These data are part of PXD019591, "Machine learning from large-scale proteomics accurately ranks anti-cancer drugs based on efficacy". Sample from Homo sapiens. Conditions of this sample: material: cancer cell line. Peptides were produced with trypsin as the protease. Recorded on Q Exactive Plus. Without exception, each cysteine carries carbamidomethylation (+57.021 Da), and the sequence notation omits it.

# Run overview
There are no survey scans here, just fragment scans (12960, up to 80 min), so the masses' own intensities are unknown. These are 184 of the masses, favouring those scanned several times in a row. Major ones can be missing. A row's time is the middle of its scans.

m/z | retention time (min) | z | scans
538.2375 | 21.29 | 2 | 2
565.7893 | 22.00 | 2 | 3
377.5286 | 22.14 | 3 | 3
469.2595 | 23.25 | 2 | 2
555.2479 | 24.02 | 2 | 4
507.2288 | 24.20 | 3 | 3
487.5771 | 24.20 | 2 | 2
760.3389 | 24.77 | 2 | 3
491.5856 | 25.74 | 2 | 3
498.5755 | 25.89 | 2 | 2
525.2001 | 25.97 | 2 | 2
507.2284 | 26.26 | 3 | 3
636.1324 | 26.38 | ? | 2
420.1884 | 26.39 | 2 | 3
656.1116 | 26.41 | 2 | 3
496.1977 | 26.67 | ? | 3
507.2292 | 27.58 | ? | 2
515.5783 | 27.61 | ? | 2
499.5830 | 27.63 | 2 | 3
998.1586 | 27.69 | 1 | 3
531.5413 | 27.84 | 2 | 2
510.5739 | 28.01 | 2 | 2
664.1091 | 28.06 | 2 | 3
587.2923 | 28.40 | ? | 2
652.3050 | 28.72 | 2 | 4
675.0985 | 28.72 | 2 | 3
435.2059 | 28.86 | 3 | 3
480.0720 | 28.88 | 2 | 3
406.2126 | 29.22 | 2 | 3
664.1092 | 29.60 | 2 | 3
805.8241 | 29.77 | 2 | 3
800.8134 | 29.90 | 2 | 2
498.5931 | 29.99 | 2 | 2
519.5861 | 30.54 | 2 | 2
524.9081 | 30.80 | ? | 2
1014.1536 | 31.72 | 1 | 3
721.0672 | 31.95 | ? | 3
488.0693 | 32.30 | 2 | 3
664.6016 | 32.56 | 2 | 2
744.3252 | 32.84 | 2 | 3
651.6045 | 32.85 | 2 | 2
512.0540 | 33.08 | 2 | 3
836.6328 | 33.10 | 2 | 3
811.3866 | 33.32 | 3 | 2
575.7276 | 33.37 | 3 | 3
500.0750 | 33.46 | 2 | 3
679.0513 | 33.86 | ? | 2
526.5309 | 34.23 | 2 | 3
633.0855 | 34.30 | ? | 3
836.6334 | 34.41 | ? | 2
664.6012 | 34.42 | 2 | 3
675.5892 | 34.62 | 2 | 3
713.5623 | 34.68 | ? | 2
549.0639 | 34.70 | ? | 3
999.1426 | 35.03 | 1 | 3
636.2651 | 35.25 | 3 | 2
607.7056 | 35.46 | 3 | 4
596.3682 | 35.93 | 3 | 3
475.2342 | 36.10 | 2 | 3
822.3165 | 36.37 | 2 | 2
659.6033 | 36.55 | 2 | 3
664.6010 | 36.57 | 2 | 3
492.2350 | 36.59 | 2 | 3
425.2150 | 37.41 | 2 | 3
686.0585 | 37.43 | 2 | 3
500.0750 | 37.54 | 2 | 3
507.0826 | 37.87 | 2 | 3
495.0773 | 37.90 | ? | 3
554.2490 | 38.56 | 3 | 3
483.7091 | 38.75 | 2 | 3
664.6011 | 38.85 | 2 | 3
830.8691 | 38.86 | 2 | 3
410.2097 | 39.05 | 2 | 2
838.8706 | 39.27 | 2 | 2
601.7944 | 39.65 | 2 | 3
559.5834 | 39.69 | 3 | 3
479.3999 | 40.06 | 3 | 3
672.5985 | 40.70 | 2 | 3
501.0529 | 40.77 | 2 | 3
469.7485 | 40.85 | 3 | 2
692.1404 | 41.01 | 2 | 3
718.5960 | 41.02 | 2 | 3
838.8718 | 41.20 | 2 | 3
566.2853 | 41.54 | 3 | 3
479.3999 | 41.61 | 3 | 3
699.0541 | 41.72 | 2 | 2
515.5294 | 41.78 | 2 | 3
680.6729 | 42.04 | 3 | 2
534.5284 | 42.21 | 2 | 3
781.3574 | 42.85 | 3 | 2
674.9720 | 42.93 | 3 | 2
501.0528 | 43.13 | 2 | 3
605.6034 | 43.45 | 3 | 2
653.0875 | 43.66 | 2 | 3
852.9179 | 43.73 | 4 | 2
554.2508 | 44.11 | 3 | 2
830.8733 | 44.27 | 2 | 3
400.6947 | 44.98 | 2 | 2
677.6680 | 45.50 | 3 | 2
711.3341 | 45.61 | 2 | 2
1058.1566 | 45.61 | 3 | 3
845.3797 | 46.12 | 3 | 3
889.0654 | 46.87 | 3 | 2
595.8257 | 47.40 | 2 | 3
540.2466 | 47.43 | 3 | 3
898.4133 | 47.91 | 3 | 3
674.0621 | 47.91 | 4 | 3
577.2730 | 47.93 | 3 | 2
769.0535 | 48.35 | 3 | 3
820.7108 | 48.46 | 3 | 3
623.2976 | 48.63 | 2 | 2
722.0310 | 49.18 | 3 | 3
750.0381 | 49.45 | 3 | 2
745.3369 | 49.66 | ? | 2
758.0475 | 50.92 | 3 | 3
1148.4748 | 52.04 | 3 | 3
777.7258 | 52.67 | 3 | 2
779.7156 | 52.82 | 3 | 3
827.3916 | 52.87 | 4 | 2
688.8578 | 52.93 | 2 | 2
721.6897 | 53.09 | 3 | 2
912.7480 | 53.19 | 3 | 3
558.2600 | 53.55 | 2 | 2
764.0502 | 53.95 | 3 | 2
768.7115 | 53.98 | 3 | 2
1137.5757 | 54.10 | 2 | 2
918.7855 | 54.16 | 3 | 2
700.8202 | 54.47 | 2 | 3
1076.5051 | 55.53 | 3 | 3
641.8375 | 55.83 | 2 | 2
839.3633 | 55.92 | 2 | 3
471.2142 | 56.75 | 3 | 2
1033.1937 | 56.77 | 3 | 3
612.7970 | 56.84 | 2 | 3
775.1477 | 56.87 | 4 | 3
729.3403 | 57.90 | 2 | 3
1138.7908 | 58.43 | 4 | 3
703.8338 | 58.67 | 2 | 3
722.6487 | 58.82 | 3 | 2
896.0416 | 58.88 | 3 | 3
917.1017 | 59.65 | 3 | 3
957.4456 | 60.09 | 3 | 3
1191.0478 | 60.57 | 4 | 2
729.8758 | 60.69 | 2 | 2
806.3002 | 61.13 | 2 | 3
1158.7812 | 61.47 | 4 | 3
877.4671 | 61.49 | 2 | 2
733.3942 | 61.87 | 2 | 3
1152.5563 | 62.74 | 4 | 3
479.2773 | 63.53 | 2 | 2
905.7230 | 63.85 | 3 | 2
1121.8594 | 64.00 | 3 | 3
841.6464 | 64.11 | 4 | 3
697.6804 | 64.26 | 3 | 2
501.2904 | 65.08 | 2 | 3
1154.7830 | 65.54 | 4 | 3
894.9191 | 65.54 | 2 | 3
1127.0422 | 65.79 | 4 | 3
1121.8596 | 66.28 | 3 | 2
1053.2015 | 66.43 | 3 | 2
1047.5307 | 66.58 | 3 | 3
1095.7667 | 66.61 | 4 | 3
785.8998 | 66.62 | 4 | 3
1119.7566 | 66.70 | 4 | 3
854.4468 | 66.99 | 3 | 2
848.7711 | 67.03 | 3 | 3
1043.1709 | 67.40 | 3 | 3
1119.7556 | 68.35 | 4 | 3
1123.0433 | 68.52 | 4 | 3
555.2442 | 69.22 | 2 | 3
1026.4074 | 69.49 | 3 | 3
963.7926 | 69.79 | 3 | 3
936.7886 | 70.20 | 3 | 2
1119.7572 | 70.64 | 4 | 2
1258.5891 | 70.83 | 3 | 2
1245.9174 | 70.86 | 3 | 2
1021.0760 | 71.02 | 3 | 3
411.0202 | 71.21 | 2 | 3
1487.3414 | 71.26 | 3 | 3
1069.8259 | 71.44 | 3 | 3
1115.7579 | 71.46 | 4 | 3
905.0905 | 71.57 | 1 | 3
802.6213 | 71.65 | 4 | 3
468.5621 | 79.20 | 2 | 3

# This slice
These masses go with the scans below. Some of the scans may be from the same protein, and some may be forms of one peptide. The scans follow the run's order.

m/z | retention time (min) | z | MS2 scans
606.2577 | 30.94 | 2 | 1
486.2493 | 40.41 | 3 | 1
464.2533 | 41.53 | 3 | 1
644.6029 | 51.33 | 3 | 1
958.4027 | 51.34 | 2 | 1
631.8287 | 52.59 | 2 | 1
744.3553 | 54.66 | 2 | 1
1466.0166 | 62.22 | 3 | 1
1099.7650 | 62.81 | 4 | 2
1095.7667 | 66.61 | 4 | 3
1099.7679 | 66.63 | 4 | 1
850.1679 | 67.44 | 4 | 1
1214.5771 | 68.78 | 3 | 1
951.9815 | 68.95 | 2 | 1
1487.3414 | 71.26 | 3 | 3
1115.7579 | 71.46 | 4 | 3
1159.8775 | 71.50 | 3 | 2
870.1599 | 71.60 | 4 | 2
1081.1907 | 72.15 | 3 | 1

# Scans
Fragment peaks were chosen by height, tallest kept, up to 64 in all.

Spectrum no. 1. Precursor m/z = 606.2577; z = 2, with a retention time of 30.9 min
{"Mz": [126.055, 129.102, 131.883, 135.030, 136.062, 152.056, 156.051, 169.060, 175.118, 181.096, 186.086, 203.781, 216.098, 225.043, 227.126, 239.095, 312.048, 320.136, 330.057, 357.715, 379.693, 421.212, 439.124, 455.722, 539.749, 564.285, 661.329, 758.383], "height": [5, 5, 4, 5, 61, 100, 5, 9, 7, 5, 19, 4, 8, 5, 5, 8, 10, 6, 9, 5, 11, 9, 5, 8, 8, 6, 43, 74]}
Annotated peaks:
- y1 +R, 175.118
- y4 +PYE, 564.285
- y5 +P, 661.329
- y6 +P, 758.383
- y6++, 379.693
- b2 +AN, 186.086
- y7-H3PO4++, 421.212
- b2-NH3, 169.060
Suggested sequence: ANST[Phospho]PPPYER (prob. 90%) or ANS[Phospho]TPPPYER (prob. 10%)
From: RNA-binding protein 14 (RBM14, Q96PK6)

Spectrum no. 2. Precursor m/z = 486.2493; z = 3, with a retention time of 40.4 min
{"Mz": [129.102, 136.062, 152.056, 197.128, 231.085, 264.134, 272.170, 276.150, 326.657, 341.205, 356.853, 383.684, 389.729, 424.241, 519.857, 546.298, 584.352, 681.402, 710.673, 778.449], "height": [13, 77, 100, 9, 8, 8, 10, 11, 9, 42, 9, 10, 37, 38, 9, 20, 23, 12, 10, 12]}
Annotated peaks:
- y2 +PR, 272.170
- y5 +PSK, 584.352
- y6 +P, 681.402
- y6++, 341.205
- y7 +P, 778.449
- y7++, 389.729
- b2 +VP, 197.128
- y8-H3PO4++, 424.241
- y10-H3PO4++, 546.298
Suggested sequence: VPAPFS[Phospho]PPPSKPR (prob. 99%)
From: NHS-like protein 3 (NHSL3, Q9P206)

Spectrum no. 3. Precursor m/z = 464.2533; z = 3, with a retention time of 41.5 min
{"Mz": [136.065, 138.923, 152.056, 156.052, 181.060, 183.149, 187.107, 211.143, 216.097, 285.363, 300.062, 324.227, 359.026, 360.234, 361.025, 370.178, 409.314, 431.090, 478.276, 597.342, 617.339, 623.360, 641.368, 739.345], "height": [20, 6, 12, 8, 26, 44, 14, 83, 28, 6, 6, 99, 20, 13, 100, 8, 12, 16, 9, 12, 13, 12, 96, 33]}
Annotated peaks:
- y3 +GRK, 360.234
- y6 +PTT[Phospho], 739.345
- y6++, 370.178
- b2 +SQ, 216.097
- y6-H3PO4, 641.368
- int. PLL, 324.227
Suggested sequence: SQPLLIPTT[Phospho]GRK (prob. 60%) or SQPLLIPT[Phospho]TGRK (prob. 30%)
From: Growth factor receptor-bound protein 7 (GRB7, Q14451)

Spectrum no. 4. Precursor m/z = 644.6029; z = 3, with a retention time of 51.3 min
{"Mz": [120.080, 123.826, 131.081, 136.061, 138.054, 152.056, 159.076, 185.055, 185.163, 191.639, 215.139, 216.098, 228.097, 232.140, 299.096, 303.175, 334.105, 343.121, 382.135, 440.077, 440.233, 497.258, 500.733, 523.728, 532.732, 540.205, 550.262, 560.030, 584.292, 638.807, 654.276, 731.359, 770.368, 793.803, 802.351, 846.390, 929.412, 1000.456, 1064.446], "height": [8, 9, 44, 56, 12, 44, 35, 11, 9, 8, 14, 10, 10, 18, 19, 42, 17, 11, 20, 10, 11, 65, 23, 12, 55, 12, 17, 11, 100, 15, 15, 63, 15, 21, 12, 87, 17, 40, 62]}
Annotated peaks:
- y2 +GR, 232.140
- y3 +A, 303.175
- y4 +H, 440.233
- y5 +G, 497.258
- y6 +S, 584.292
- y7 +F, 731.359
- y8 +D, 846.390
- y10 +AM[Oxidation], 1064.446
- y10++, 532.732
- y12++ +LV, 638.807
- b2 +SA, 159.076
- y10-CH4SO, 1000.456
- y10-CH4SO++, 500.733
- y10-H2O++, 523.728
- b3-H3PO4, 228.097
- b4-H3PO4, 343.121
- b8-H3PO4, 770.368
- a2, 131.081
- int. TL, 215.139
- int. NT, 216.098
- int. AM[Oxidation]D, 334.105
- imm F, 120.080
Suggested sequence: SAS[Phospho]DNTLVAM[Oxidation]DFSGHAGR (prob. 60%) or SASDNT[Phospho]LVAM[Oxidation]DFSGHAGR (prob. 30%) or S[Phospho]ASDNTLVAM[Oxidation]DFSGHAGR (prob. 5%)
From: Growth factor receptor-bound protein 7 (GRB7, Q14451)

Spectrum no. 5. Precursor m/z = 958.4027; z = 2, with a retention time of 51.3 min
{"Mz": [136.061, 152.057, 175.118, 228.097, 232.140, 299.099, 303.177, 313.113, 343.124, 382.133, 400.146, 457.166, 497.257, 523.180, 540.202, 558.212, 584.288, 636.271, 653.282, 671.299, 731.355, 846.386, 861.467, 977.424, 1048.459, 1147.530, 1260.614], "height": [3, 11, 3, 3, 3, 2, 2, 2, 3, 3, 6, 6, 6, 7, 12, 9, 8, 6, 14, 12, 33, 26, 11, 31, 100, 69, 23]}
Annotated peaks:
- y1 +R, 175.118
- y2 +G, 232.140
- y3 +A, 303.177
- y5 +GH, 497.257
- y6 +S, 584.288
- y7 +F, 731.355
- y8 +D, 846.386
- y9 +M, 977.424
- y10 +A, 1048.459
- y11 +V, 1147.530
- y12 +L, 1260.614
- b3-H3PO4, 228.097
- b4-H3PO4, 343.124
- b5-H3PO4, 457.166
- b6-H3PO4, 558.212
- b7-H3PO4, 671.299
Suggested sequence: SAS[Phospho]DNTLVAMDFSGHAGR (prob. 65%) or S[Phospho]ASDNTLVAMDFSGHAGR (prob. 30%)
From: Growth factor receptor-bound protein 7 (GRB7, Q14451)

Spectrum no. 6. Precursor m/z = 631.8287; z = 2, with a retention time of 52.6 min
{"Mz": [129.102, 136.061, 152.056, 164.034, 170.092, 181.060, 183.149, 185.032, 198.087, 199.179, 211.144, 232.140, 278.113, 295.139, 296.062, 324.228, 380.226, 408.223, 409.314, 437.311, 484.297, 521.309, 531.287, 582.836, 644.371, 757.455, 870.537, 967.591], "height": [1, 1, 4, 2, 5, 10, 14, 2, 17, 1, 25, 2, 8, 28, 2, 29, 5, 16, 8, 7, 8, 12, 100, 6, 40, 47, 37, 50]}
Annotated peaks:
- y2 +GR, 232.140
- y5 +PTT, 531.287
- y6 +I, 644.371
- y7 +L, 757.455
- y8 +L, 870.537
- y9 +P, 967.591
- y9++, 484.297
- b2 +S[Phospho]Q, 296.062
- b2-H3PO4, 198.087
- b3-H3PO4, 295.139
- b4-H3PO4, 408.223
- b5-H3PO4, 521.309
- p-H3PO4++, 582.836
- int. PL-CO, 183.149
- int. PL, 211.144
- int. PLL, 324.228
- int. PLLI, 437.311
Suggested sequence: S[Phospho]QPLLIPTTGR (prob. 99%)
From: Growth factor receptor-bound protein 7 (GRB7, Q14451)

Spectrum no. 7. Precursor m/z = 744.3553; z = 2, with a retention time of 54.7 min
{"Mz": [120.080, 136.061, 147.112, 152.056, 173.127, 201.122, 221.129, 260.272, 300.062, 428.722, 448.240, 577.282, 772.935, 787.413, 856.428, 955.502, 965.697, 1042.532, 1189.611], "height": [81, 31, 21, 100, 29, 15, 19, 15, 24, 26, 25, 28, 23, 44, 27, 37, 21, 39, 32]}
Annotated peaks:
- y1 +K, 147.112
- y4 +ATE, 448.240
- y5 +E, 577.282
- y7 +PI, 787.413
- b2 +VT, 201.122
- y8-H3PO4, 856.428
- y8-H3PO4++, 428.722
- y9-H3PO4, 955.502
- y10-H3PO4, 1042.532
- y11-H3PO4, 1189.611
- a2, 173.127
- imm F, 120.080
Suggested sequence: VTFSVS[Phospho]PIEATEK (prob. 99%)
From: Microtubule-associated tumor suppressor 1 (MTUS1, Q9ULD2)

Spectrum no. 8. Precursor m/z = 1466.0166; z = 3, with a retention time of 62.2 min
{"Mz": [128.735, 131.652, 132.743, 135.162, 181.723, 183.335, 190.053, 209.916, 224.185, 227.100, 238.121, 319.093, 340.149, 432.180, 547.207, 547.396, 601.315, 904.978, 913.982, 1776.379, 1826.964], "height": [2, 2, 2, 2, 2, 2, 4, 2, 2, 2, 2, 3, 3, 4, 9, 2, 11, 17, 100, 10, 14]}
Annotated peaks:
- y5, 601.315
- y17, 1826.964
- y17++, 913.982
- b1 +[Acetyl]-M[Oxidation], 190.053
- b2 +E, 319.093
- b3 +L, 432.180
- b4 +D, 547.207
- y17-H2O++, 904.978
- y34-H3PO4++, 1776.379
- int. PE, 227.100
Suggested sequence: [Acetyl]-M[Oxidation]ELDLSPPHLSSSPEDLCPAPGT[Phospho]PPGTPRPPDTPLPEEVK (prob. 20%) or [Acetyl]-M[Oxidation]ELDLSPPHLSSS[Phospho]PEDLCPAPGTPPGTPRPPDTPLPEEVK (prob. 20%) or [Acetyl]-M[Oxidation]ELDLSPPHLSS[Phospho]SPEDLCPAPGTPPGTPRPPDTPLPEEVK (prob. 5%) or [Acetyl]-M[Oxidation]ELDLSPPHLS[Phospho]SSPEDLCPAPGTPPGTPRPPDTPLPEEVK (prob. 5%)
From: Growth factor receptor-bound protein 7 (GRB7, Q14451), if the peptide is right

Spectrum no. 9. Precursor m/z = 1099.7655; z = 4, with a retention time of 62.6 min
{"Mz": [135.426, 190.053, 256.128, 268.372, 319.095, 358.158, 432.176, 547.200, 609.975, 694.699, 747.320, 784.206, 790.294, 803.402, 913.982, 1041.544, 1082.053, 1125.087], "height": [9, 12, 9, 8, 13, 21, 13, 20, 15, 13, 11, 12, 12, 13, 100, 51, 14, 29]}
Annotated peaks:
- y17++, 913.982
- y20++ +PGT, 1041.544
- y20+++, 694.699
- b1 +[Acetyl]-M[Oxidation], 190.053
- b2 +E, 319.095
- b3 +L, 432.176
- b4 +D, 547.200
- b6 +LS, 747.320
- int. PGT, 256.128
- int. ELD, 358.158
Suggested sequence: [Acetyl]-M[Oxidation]ELDLSPPHLSSS[Phospho]PEDLCPAPGTPPGTPRPPDTPLPEEVK (prob. 40%) or [Acetyl]-M[Oxidation]ELDLSPPHLSS[Phospho]SPEDLCPAPGTPPGTPRPPDTPLPEEVK (prob. 10%) or [Acetyl]-M[Oxidation]ELDLSPPHLS[Phospho]SSPEDLCPAPGTPPGTPRPPDTPLPEEVK (prob. 10%)
From: Growth factor receptor-bound protein 7 (GRB7, Q14451), if the peptide is right

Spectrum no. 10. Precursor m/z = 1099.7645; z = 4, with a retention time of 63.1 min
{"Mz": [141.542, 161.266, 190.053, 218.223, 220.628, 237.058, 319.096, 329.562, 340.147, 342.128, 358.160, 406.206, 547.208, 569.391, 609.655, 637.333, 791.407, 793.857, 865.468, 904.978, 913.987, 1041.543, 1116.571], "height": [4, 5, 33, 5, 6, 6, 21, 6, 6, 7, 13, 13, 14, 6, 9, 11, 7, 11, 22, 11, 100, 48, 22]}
Annotated peaks:
- y16++, 865.468
- y17++ +P, 913.987
- y17+++, 609.655
- y20++ +PGT, 1041.543
- b1 +[Acetyl]-M[Oxidation], 190.053
- b2 +E, 319.096
- b4 +LD, 547.208
- y17-H2O++, 904.978
- y22-H2O++, 1116.571
- int. PED, 342.128
- int. ELD, 358.160
Suggested sequence: [Acetyl]-M[Oxidation]ELDLS[Phospho]PPHLSSSPEDLCPAPGTPPGTPRPPDTPLPEEVK (prob. 25%) or [Acetyl]-M[Oxidation]ELDLSPPHLSSS[Phospho]PEDLCPAPGTPPGTPRPPDTPLPEEVK (prob. 20%) or [Acetyl]-M[Oxidation]ELDLSPPHLSS[Phospho]SPEDLCPAPGTPPGTPRPPDTPLPEEVK (prob. 5%) or [Acetyl]-M[Oxidation]ELDLSPPHLS[Phospho]SSPEDLCPAPGTPPGTPRPPDTPLPEEVK (prob. 5%)
From: Growth factor receptor-bound protein 7 (GRB7, Q14451), if the peptide is right

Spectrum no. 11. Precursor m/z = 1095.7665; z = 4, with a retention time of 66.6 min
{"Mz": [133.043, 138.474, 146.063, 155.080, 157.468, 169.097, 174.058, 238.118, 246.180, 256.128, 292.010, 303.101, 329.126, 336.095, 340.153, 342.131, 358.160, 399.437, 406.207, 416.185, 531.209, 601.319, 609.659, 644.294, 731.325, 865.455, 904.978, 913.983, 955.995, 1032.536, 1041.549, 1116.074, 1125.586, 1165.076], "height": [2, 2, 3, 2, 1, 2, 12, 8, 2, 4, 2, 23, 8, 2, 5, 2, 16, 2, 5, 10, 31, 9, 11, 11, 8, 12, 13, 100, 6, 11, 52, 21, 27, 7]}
Annotated peaks:
- y2 +VK, 246.180
- y5 +PEE, 601.319
- y16++, 865.455
- y17++ +P, 913.983
- y17+++, 609.659
- y20++ +PGT, 1041.549
- y22++ +PA, 1125.586
- b1 +[Acetyl]-M, 174.058
- b2 +E, 303.101
- b3 +L, 416.185
- b4 +D, 531.209
- b5 +L, 644.294
- b6 +S, 731.325
- y17-H2O++, 904.978
- y18-NH3++, 955.995
- y20-H2O++, 1032.536
- a1, 146.063
- int. PG, 155.080
- int. PA, 169.097
- int. PGT-H2O, 238.118
- int. PGT, 256.128
- int. CPA, 329.126
- int. PED, 342.131
- int. ELD, 358.160
- imm C(cam), 133.043
Suggested sequence: [Acetyl]-MELDLSPPHLSSS[Phospho]PEDLCPAPGTPPGTPRPPDTPLPEEVK (prob. 60%) or [Acetyl]-MELDLSPPHLSS[Phospho]SPEDLCPAPGTPPGTPRPPDTPLPEEVK (prob. 15%) or [Acetyl]-MELDLSPPHLS[Phospho]SSPEDLCPAPGTPPGTPRPPDTPLPEEVK (prob. 15%)
From: Growth factor receptor-bound protein 7 (GRB7, Q14451)

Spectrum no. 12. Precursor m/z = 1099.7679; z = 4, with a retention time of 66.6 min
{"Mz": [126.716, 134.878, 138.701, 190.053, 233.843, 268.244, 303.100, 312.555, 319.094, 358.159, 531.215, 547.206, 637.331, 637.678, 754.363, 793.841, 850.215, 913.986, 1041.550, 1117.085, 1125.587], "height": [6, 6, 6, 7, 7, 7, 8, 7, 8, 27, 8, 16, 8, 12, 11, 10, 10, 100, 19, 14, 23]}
Annotated peaks:
- y17++, 913.986
- y20++ +PGT, 1041.550
- y22++ +PA, 1125.587
- b1 +[Acetyl]-M[Oxidation], 190.053
- b2 +E, 319.094
- b4 +LD, 547.206
- y22-NH3++, 1117.085
- int. ELD, 358.159
Suggested sequence: [Acetyl]-M[Oxidation]ELDLS[Phospho]PPHLSSSPEDLCPAPGTPPGTPRPPDTPLPEEVK (prob. 25%) or [Acetyl]-M[Oxidation]ELDLSPPHLSSS[Phospho]PEDLCPAPGTPPGTPRPPDTPLPEEVK (prob. 20%) or [Acetyl]-M[Oxidation]ELDLSPPHLSS[Phospho]SPEDLCPAPGTPPGTPRPPDTPLPEEVK (prob. 5%) or [Acetyl]-M[Oxidation]ELDLSPPHLS[Phospho]SSPEDLCPAPGTPPGTPRPPDTPLPEEVK (prob. 5%)
From: Growth factor receptor-bound protein 7 (GRB7, Q14451), if the peptide is right

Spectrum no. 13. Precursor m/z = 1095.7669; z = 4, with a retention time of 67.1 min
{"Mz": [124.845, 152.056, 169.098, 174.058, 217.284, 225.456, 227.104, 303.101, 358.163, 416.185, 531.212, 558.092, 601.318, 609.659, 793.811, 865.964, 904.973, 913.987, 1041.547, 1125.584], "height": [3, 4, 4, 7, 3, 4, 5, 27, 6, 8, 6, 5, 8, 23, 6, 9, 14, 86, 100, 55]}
Annotated peaks:
- y5, 601.318
- y17++, 913.987
- y17+++, 609.659
- y20++ +PGT, 1041.547
- y22++ +PA, 1125.584
- b1 +[Acetyl]-M, 174.058
- b2 +E, 303.101
- b3 +L, 416.185
- b4 +D, 531.212
- y17-H2O++, 904.973
- int. PA, 169.098
- int. PE, 227.104
- int. ELD, 358.163
Suggested sequence: [Acetyl]-MELDLS[Phospho]PPHLSSSPEDLCPAPGTPPGTPRPPDTPLPEEVK (prob. 30%) or [Acetyl]-MELDLSPPHLSSS[Phospho]PEDLCPAPGTPPGTPRPPDTPLPEEVK (prob. 20%) or [Acetyl]-MELDLSPPHLSS[Phospho]SPEDLCPAPGTPPGTPRPPDTPLPEEVK (prob. 5%)
From: Growth factor receptor-bound protein 7 (GRB7, Q14451), if the peptide is right

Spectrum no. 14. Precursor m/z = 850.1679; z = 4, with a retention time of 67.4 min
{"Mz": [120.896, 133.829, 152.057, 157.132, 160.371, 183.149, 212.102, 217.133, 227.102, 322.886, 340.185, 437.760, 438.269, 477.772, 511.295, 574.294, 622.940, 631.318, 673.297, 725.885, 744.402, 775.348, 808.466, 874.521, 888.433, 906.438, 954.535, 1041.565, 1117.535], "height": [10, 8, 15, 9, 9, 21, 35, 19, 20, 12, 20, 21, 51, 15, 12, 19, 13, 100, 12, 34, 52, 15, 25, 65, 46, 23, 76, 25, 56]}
Annotated peaks:
- y6, 574.294
- y7 +G, 631.318
- y8 +L, 744.402
- y10 +PI, 954.535
- y10++, 477.772
- y11 +S, 1041.565
- y15++, 725.885
- b8, 906.438
- b10 +PN, 1117.535
- b5-H3PO4, 511.295
- b7-H2O, 775.348
- b8-H3PO4, 808.466
- b8-H2O, 888.433
- int. PN, 212.102
- int. PE, 227.102
- int. PEL, 340.185
- int. PILGG, 438.269
Suggested sequence: RATS[Phospho]LPSIPNPFPELCSPPSQSPILGGPSSAR (prob. 60%) or RAT[Phospho]SLPSIPNPFPELCSPPSQSPILGGPSSAR (prob. 30%)
From: Growth factor receptor-bound protein 7 (GRB7, Q14451)

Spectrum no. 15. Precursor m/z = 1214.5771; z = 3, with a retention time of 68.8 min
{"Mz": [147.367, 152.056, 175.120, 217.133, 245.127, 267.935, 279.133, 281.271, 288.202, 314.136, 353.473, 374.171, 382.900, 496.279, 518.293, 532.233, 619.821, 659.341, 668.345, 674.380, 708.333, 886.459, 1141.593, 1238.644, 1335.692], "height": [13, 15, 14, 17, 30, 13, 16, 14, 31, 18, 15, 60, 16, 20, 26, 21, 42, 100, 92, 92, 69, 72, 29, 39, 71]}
Annotated peaks:
- y1 +R, 175.120
- y2 +I, 288.202
- y4 +TE, 518.293
- y6 +GV, 674.380
- y8 +PD, 886.459
- y11 +PAS, 1141.593
- y12 +P, 1238.644
- y12++, 619.821
- y13 +P, 1335.692
- y13++, 668.345
- y13-H2O++, 659.341
- b5-NH3, 496.279
- int. PF-CO, 217.133
- int. PF, 245.127
- int. PES, 314.136
- int. PFE, 374.171
Suggested sequence: QVVSVVQDEEVGLPFEAS[Phospho]PESPPPASPDGVTEIR (prob. 40%) or QVVSVVQDEEVGLPFEASPES[Phospho]PPPASPDGVTEIR (prob. 15%)
From: Protein Niban 2 (NIBAN2, Q96TA1), if the peptide is right

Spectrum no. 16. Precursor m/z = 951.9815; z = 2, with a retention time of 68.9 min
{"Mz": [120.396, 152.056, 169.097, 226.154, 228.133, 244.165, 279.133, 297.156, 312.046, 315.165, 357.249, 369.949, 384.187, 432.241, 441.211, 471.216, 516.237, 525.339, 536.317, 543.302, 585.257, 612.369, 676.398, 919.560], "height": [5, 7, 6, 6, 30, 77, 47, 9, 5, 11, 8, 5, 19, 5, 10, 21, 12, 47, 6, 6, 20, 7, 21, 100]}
Annotated peaks: no assignments
Suggested sequence: not identified

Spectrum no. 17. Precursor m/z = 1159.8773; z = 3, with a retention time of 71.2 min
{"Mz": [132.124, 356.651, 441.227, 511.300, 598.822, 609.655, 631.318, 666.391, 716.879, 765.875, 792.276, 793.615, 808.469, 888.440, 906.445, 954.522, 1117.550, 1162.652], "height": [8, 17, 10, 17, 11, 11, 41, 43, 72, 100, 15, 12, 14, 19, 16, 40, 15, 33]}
Annotated peaks:
- y7, 631.318
- y10 +PIL, 954.522
- y15++, 765.875
- b8, 906.445
- b10 +PN, 1117.550
- y15-H3PO4++, 716.879
- b5-H3PO4, 511.300
- b8-H3PO4, 808.469
- b8-H2O, 888.440
Suggested sequence: RATS[Phospho]LPSIPNPFPELCSPPSQS[Phospho]PILGGPSSAR (prob. 30%) or RAT[Phospho]SLPSIPNPFPELCSPPSQS[Phospho]PILGGPSSAR (prob. 15%) or RATS[Phospho]LPSIPNPFPELCSPPS[Phospho]QSPILGGPSSAR (prob. 5%)
From: Growth factor receptor-bound protein 7 (GRB7, Q14451), if the peptide is right

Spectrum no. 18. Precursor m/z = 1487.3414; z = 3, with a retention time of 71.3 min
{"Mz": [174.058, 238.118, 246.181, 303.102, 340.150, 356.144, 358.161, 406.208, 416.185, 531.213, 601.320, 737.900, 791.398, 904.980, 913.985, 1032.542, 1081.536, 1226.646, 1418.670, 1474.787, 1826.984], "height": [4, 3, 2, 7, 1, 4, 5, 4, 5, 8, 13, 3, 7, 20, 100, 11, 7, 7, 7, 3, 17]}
Annotated peaks:
- y2 +VK, 246.181
- y5 +PEE, 601.320
- y13, 1474.787
- y13++, 737.900
- y17, 1826.984
- y17++, 913.985
- y20++ +PGT[Phospho], 1081.536
- b1 +[Acetyl]-M, 174.058
- b2 +E, 303.102
- b3 +L, 416.185
- b4 +D, 531.213
- y17-H2O++, 904.980
- y20-H3PO4++, 1032.542
- b13-H3PO4, 1418.670
- int. ELD-H2O, 340.150
- int. PEE, 356.144
- int. ELD, 358.161
Suggested sequence: [Acetyl]-MELDLSPPHLSSS[Phospho]PEDLCPAPGT[Phospho]PPGTPRPPDTPLPEEVK (prob. 35%) or [Acetyl]-MELDLS[Phospho]PPHLSSSPEDLCPAPGT[Phospho]PPGTPRPPDTPLPEEVK (prob. 30%) or [Acetyl]-MELDLSPPHLS[Phospho]SSPEDLCPAPGT[Phospho]PPGTPRPPDTPLPEEVK (prob. 10%) or [Acetyl]-MELDLSPPHLSS[Phospho]SPEDLCPAPGT[Phospho]PPGTPRPPDTPLPEEVK (prob. 5%)
From: Growth factor receptor-bound protein 7 (GRB7, Q14451), if the peptide is right

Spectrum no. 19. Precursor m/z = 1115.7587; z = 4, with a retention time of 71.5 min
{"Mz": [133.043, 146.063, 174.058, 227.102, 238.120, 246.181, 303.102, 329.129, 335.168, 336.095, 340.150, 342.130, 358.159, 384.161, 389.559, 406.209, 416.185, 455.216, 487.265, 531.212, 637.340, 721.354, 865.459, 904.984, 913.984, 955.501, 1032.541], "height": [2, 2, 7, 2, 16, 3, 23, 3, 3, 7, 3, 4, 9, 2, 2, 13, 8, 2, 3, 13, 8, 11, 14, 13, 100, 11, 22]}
Annotated peaks:
- y2 +VK, 246.181
- y16++, 865.459
- y17++ +P, 913.984
- y20+++ +PGT[Phospho], 721.354
- b1 +[Acetyl]-M, 174.058
- b2 +E, 303.102
- b3 +L, 416.185
- b4 +D, 531.212
- y17-H2O++, 904.984
- y18-H3PO4++, 955.501
- y20-H3PO4++, 1032.541
- a1, 146.063
- int. PE, 227.102
- int. CPA, 329.129
- int. PGT[Phospho], 336.095
- int. ELD-H2O, 340.150
- int. PED, 342.130
- int. ELD, 358.159
- int. PEDL, 455.216
- imm C(cam), 133.043
Suggested sequence: [Acetyl]-MELDLS[Phospho]PPHLSSSPEDLCPAPGT[Phospho]PPGTPRPPDTPLPEEVK (prob. 20%) or [Acetyl]-MELDLSPPHLSSS[Phospho]PEDLCPAPGT[Phospho]PPGTPRPPDTPLPEEVK (prob. 20%) or [Acetyl]-MELDLSPPHLSS[Phospho]SPEDLCPAPGT[Phospho]PPGTPRPPDTPLPEEVK (prob. 5%) or [Acetyl]-MELDLSPPHLS[Phospho]SSPEDLCPAPGT[Phospho]PPGTPRPPDTPLPEEVK (prob. 5%)
From: Growth factor receptor-bound protein 7 (GRB7, Q14451), if the peptide is right

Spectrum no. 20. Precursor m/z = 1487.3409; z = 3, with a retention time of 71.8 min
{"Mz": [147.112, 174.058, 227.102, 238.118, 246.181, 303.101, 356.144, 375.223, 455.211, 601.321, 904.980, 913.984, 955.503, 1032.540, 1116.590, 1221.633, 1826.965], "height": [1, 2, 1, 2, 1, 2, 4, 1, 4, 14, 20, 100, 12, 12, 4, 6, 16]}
Annotated peaks:
- y1 +K, 147.112
- y2 +V, 246.181
- y3 +E, 375.223
- y5 +PE, 601.321
- y11, 1221.633
- y17, 1826.965
- y17++, 913.984
- b1 +[Acetyl]-M, 174.058
- b2 +E, 303.101
- y17-H2O++, 904.980
- y18-H3PO4++, 955.503
- y20-H3PO4++, 1032.540
- y22-H3PO4++, 1116.590
- int. PE, 227.102
- int. PEE, 356.144
- int. PEDL, 455.211
Suggested sequence: [Acetyl]-MELDLS[Phospho]PPHLSSSPEDLCPAPGT[Phospho]PPGTPRPPDTPLPEEVK (prob. 35%) or [Acetyl]-MELDLSPPHLSSS[Phospho]PEDLCPAPGT[Phospho]PPGTPRPPDTPLPEEVK (prob. 35%) or [Acetyl]-MELDLSPPHLS[Phospho]SSPEDLCPAPGT[Phospho]PPGTPRPPDTPLPEEVK (prob. 10%) or [Acetyl]-MELDLSPPHLSS[Phospho]SPEDLCPAPGT[Phospho]PPGTPRPPDTPLPEEVK (prob. 10%)
From: Growth factor receptor-bound protein 7 (GRB7, Q14451)

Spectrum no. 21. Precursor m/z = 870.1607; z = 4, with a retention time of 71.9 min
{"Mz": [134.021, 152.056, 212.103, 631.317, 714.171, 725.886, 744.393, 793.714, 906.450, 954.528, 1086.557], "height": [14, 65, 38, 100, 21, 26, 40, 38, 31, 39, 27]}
Annotated peaks:
- y7, 631.317
- y8 +L, 744.393
- y10 +PI, 954.528
- y15++, 725.886
- b8, 906.450
- int. PN, 212.103
Suggested sequence: RATSLPS[Phospho]IPNPFPELCS[Phospho]PPSQSPILGGPSSAR (prob. 25%) or RATS[Phospho]LPSIPNPFPELCS[Phospho]PPSQSPILGGPSSAR (prob. 15%) or RAT[Phospho]SLPSIPNPFPELCS[Phospho]PPSQSPILGGPSSAR (prob. 10%)
From: Growth factor receptor-bound protein 7 (GRB7, Q14451), if the peptide is right

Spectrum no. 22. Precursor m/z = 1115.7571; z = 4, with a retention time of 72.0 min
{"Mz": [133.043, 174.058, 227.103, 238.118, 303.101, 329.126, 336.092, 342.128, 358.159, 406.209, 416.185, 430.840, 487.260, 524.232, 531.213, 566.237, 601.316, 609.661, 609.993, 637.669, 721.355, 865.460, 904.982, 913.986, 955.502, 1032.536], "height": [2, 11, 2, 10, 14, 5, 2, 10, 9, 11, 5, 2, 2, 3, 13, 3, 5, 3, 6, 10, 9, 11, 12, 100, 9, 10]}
Annotated peaks:
- y5, 601.316
- y16++, 865.460
- y17++ +P, 913.986
- y17+++, 609.661
- y20+++ +PGT[Phospho], 721.355
- b1 +[Acetyl]-M, 174.058
- b2 +E, 303.101
- b3 +L, 416.185
- b4 +D, 531.213
- y17-H2O++, 904.982
- y18-H3PO4++, 955.502
- y20-H3PO4++, 1032.536
- int. PE, 227.103
- int. CPA, 329.126
- int. PED, 342.128
- int. ELD, 358.159
- imm C(cam), 133.043
- y17+++ iso1, 609.993
Suggested sequence: [Acetyl]-MELDLS[Phospho]PPHLSSSPEDLCPAPGT[Phospho]PPGTPRPPDTPLPEEVK (prob. 20%) or [Acetyl]-MELDLSPPHLSSS[Phospho]PEDLCPAPGT[Phospho]PPGTPRPPDTPLPEEVK (prob. 20%) or [Acetyl]-MELDLS[Phospho]PPHLSSS[Phospho]PEDLCPAPGTPPGTPRPPDTPLPEEVK (prob. 5%)
From: Growth factor receptor-bound protein 7 (GRB7, Q14451), if the peptide is right

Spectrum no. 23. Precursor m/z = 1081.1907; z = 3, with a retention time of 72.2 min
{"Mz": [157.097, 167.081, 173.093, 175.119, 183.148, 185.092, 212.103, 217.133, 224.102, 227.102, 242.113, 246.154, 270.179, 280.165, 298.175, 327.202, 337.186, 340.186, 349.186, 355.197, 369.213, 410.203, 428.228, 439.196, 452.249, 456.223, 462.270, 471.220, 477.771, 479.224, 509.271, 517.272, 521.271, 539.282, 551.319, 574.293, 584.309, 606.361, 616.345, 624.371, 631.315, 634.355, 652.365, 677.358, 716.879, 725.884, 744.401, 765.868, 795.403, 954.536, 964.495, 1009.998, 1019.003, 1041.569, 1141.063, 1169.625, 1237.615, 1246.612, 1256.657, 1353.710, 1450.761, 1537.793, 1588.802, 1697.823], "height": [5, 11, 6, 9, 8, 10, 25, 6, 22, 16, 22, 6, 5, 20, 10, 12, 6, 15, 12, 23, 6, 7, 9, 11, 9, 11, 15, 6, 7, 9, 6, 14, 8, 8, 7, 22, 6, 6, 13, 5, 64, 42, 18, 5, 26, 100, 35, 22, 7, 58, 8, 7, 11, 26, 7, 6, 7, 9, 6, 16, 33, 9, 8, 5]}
Annotated peaks:
- y1 +R, 175.119
- y2 +A, 246.154
- y5 +PSS, 517.272
- y6 +G, 574.293
- y7 +G, 631.315
- y8 +L, 744.401
- y10 +PI, 954.536
- y10++, 477.771
- y11 +S, 1041.569
- y12 +Q, 1169.625
- y13 +S, 1256.657
- y14 +P, 1353.710
- y14++, 677.358
- y15 +P, 1450.761
- y15++, 725.884
- y16 +S, 1537.793
- y17 +C, 1697.823
- y20++ +PEL, 1019.003
- y22++ +PF, 1141.063
- y24++ +PN, 1246.612
- b2 +AT, 173.093
- y15-H2O++, 716.879
- y20-H2O++, 1009.998
- y24-H2O++, 1237.615
- b3-H3PO4, 242.113
- b4-H3PO4, 355.197
- b5-H3PO4, 452.249
- b6-H3PO4, 539.282
- b7-H3PO4, 652.365
- int. PS-CO, 157.097
- int. PS-H2O, 167.081
- int. PS, 185.092
- int. PN, 212.103
- int. PE, 227.102
- int. LPS-H2O, 280.165
- int. LPS, 298.175
- int. PEL, 340.186
- int. PPSQ, 410.203
- int. PNPF, 456.223
- int. PFPE, 471.220
- int. PSIPN, 509.271
- int. PFPEL, 584.309
Suggested sequence: ATS[Phospho]LPSIPNPFPELCSPPSQSPILGGPSSAR (prob. 65%) or ATSLPS[Phospho]IPNPFPELCSPPSQSPILGGPSSAR (prob. 25%) or AT[Phospho]SLPSIPNPFPELCSPPSQSPILGGPSSAR (prob. 5%)
From: Growth factor receptor-bound protein 7 (GRB7, Q14451)

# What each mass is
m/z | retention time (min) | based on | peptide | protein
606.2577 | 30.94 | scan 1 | ANST[Phospho]PPPYER (site uncertain) | RBM14
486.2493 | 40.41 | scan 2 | VPAPFS[Phospho]PPPSKPR | NHSL3
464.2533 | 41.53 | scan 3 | SQPLLIPTT[Phospho]GRK (site uncertain) | GRB7
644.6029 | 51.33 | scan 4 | SAS[Phospho]DNTLVAM[Oxidation]DFSGHAGR (site uncertain) | GRB7
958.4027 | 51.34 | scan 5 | SAS[Phospho]DNTLVAMDFSGHAGR (site uncertain) | GRB7
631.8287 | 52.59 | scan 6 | S[Phospho]QPLLIPTTGR | GRB7
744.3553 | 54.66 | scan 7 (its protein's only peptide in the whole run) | VTFSVS[Phospho]PIEATEK | MTUS1 (rests on one peptide)
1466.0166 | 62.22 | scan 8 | [Acetyl]-M[Oxidation]ELDLSPPHLSSSPEDLCPAPGT[Phospho]PPGTPRPPDTPLPEEVK (only a guess) | GRB7, if the peptide is right
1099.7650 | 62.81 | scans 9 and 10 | [Acetyl]-M[Oxidation]ELDLSPPHLSSS[Phospho]PEDLCPAPGTPPGTPRPPDTPLPEEVK (only a guess) | GRB7, if the peptide is right
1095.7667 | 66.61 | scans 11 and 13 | [Acetyl]-MELDLSPPHLSSS[Phospho]PEDLCPAPGTPPGTPRPPDTPLPEEVK (site uncertain) | GRB7
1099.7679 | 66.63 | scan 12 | [Acetyl]-M[Oxidation]ELDLS[Phospho]PPHLSSSPEDLCPAPGTPPGTPRPPDTPLPEEVK (only a guess) | GRB7, if the peptide is right
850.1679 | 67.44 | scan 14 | RATS[Phospho]LPSIPNPFPELCSPPSQSPILGGPSSAR (site uncertain) | GRB7
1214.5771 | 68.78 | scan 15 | QVVSVVQDEEVGLPFEAS[Phospho]PESPPPASPDGVTEIR (only a guess) | NIBAN2, if the peptide is right
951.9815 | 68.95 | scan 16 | unlabelled | -
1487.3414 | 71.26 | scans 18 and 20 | [Acetyl]-MELDLS[Phospho]PPHLSSSPEDLCPAPGT[Phospho]PPGTPRPPDTPLPEEVK (site uncertain) | GRB7
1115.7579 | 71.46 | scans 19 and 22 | [Acetyl]-MELDLS[Phospho]PPHLSSSPEDLCPAPGT[Phospho]PPGTPRPPDTPLPEEVK (only a guess) | GRB7, if the peptide is right
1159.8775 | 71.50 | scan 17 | RATS[Phospho]LPSIPNPFPELCSPPSQS[Phospho]PILGGPSSAR (only a guess) | GRB7, if the peptide is right
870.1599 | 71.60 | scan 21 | RATSLPS[Phospho]IPNPFPELCS[Phospho]PPSQSPILGGPSSAR (only a guess) | GRB7, if the peptide is right
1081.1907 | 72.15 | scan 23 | ATS[Phospho]LPSIPNPFPELCSPPSQSPILGGPSSAR (site uncertain) | GRB7

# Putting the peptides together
- Scans 3, 4, 5, 6, 11, 14, 20 and 23: 6 peptides of Growth factor receptor-bound protein 7 (GRB7, Q14451). These scans cover residues 1-40, 42-53, 60-91 and 366-383 of its 532 residues. Scans 8, 9, 10, 12, 13, 17, 18, 19, 21 and 22 may belong here too.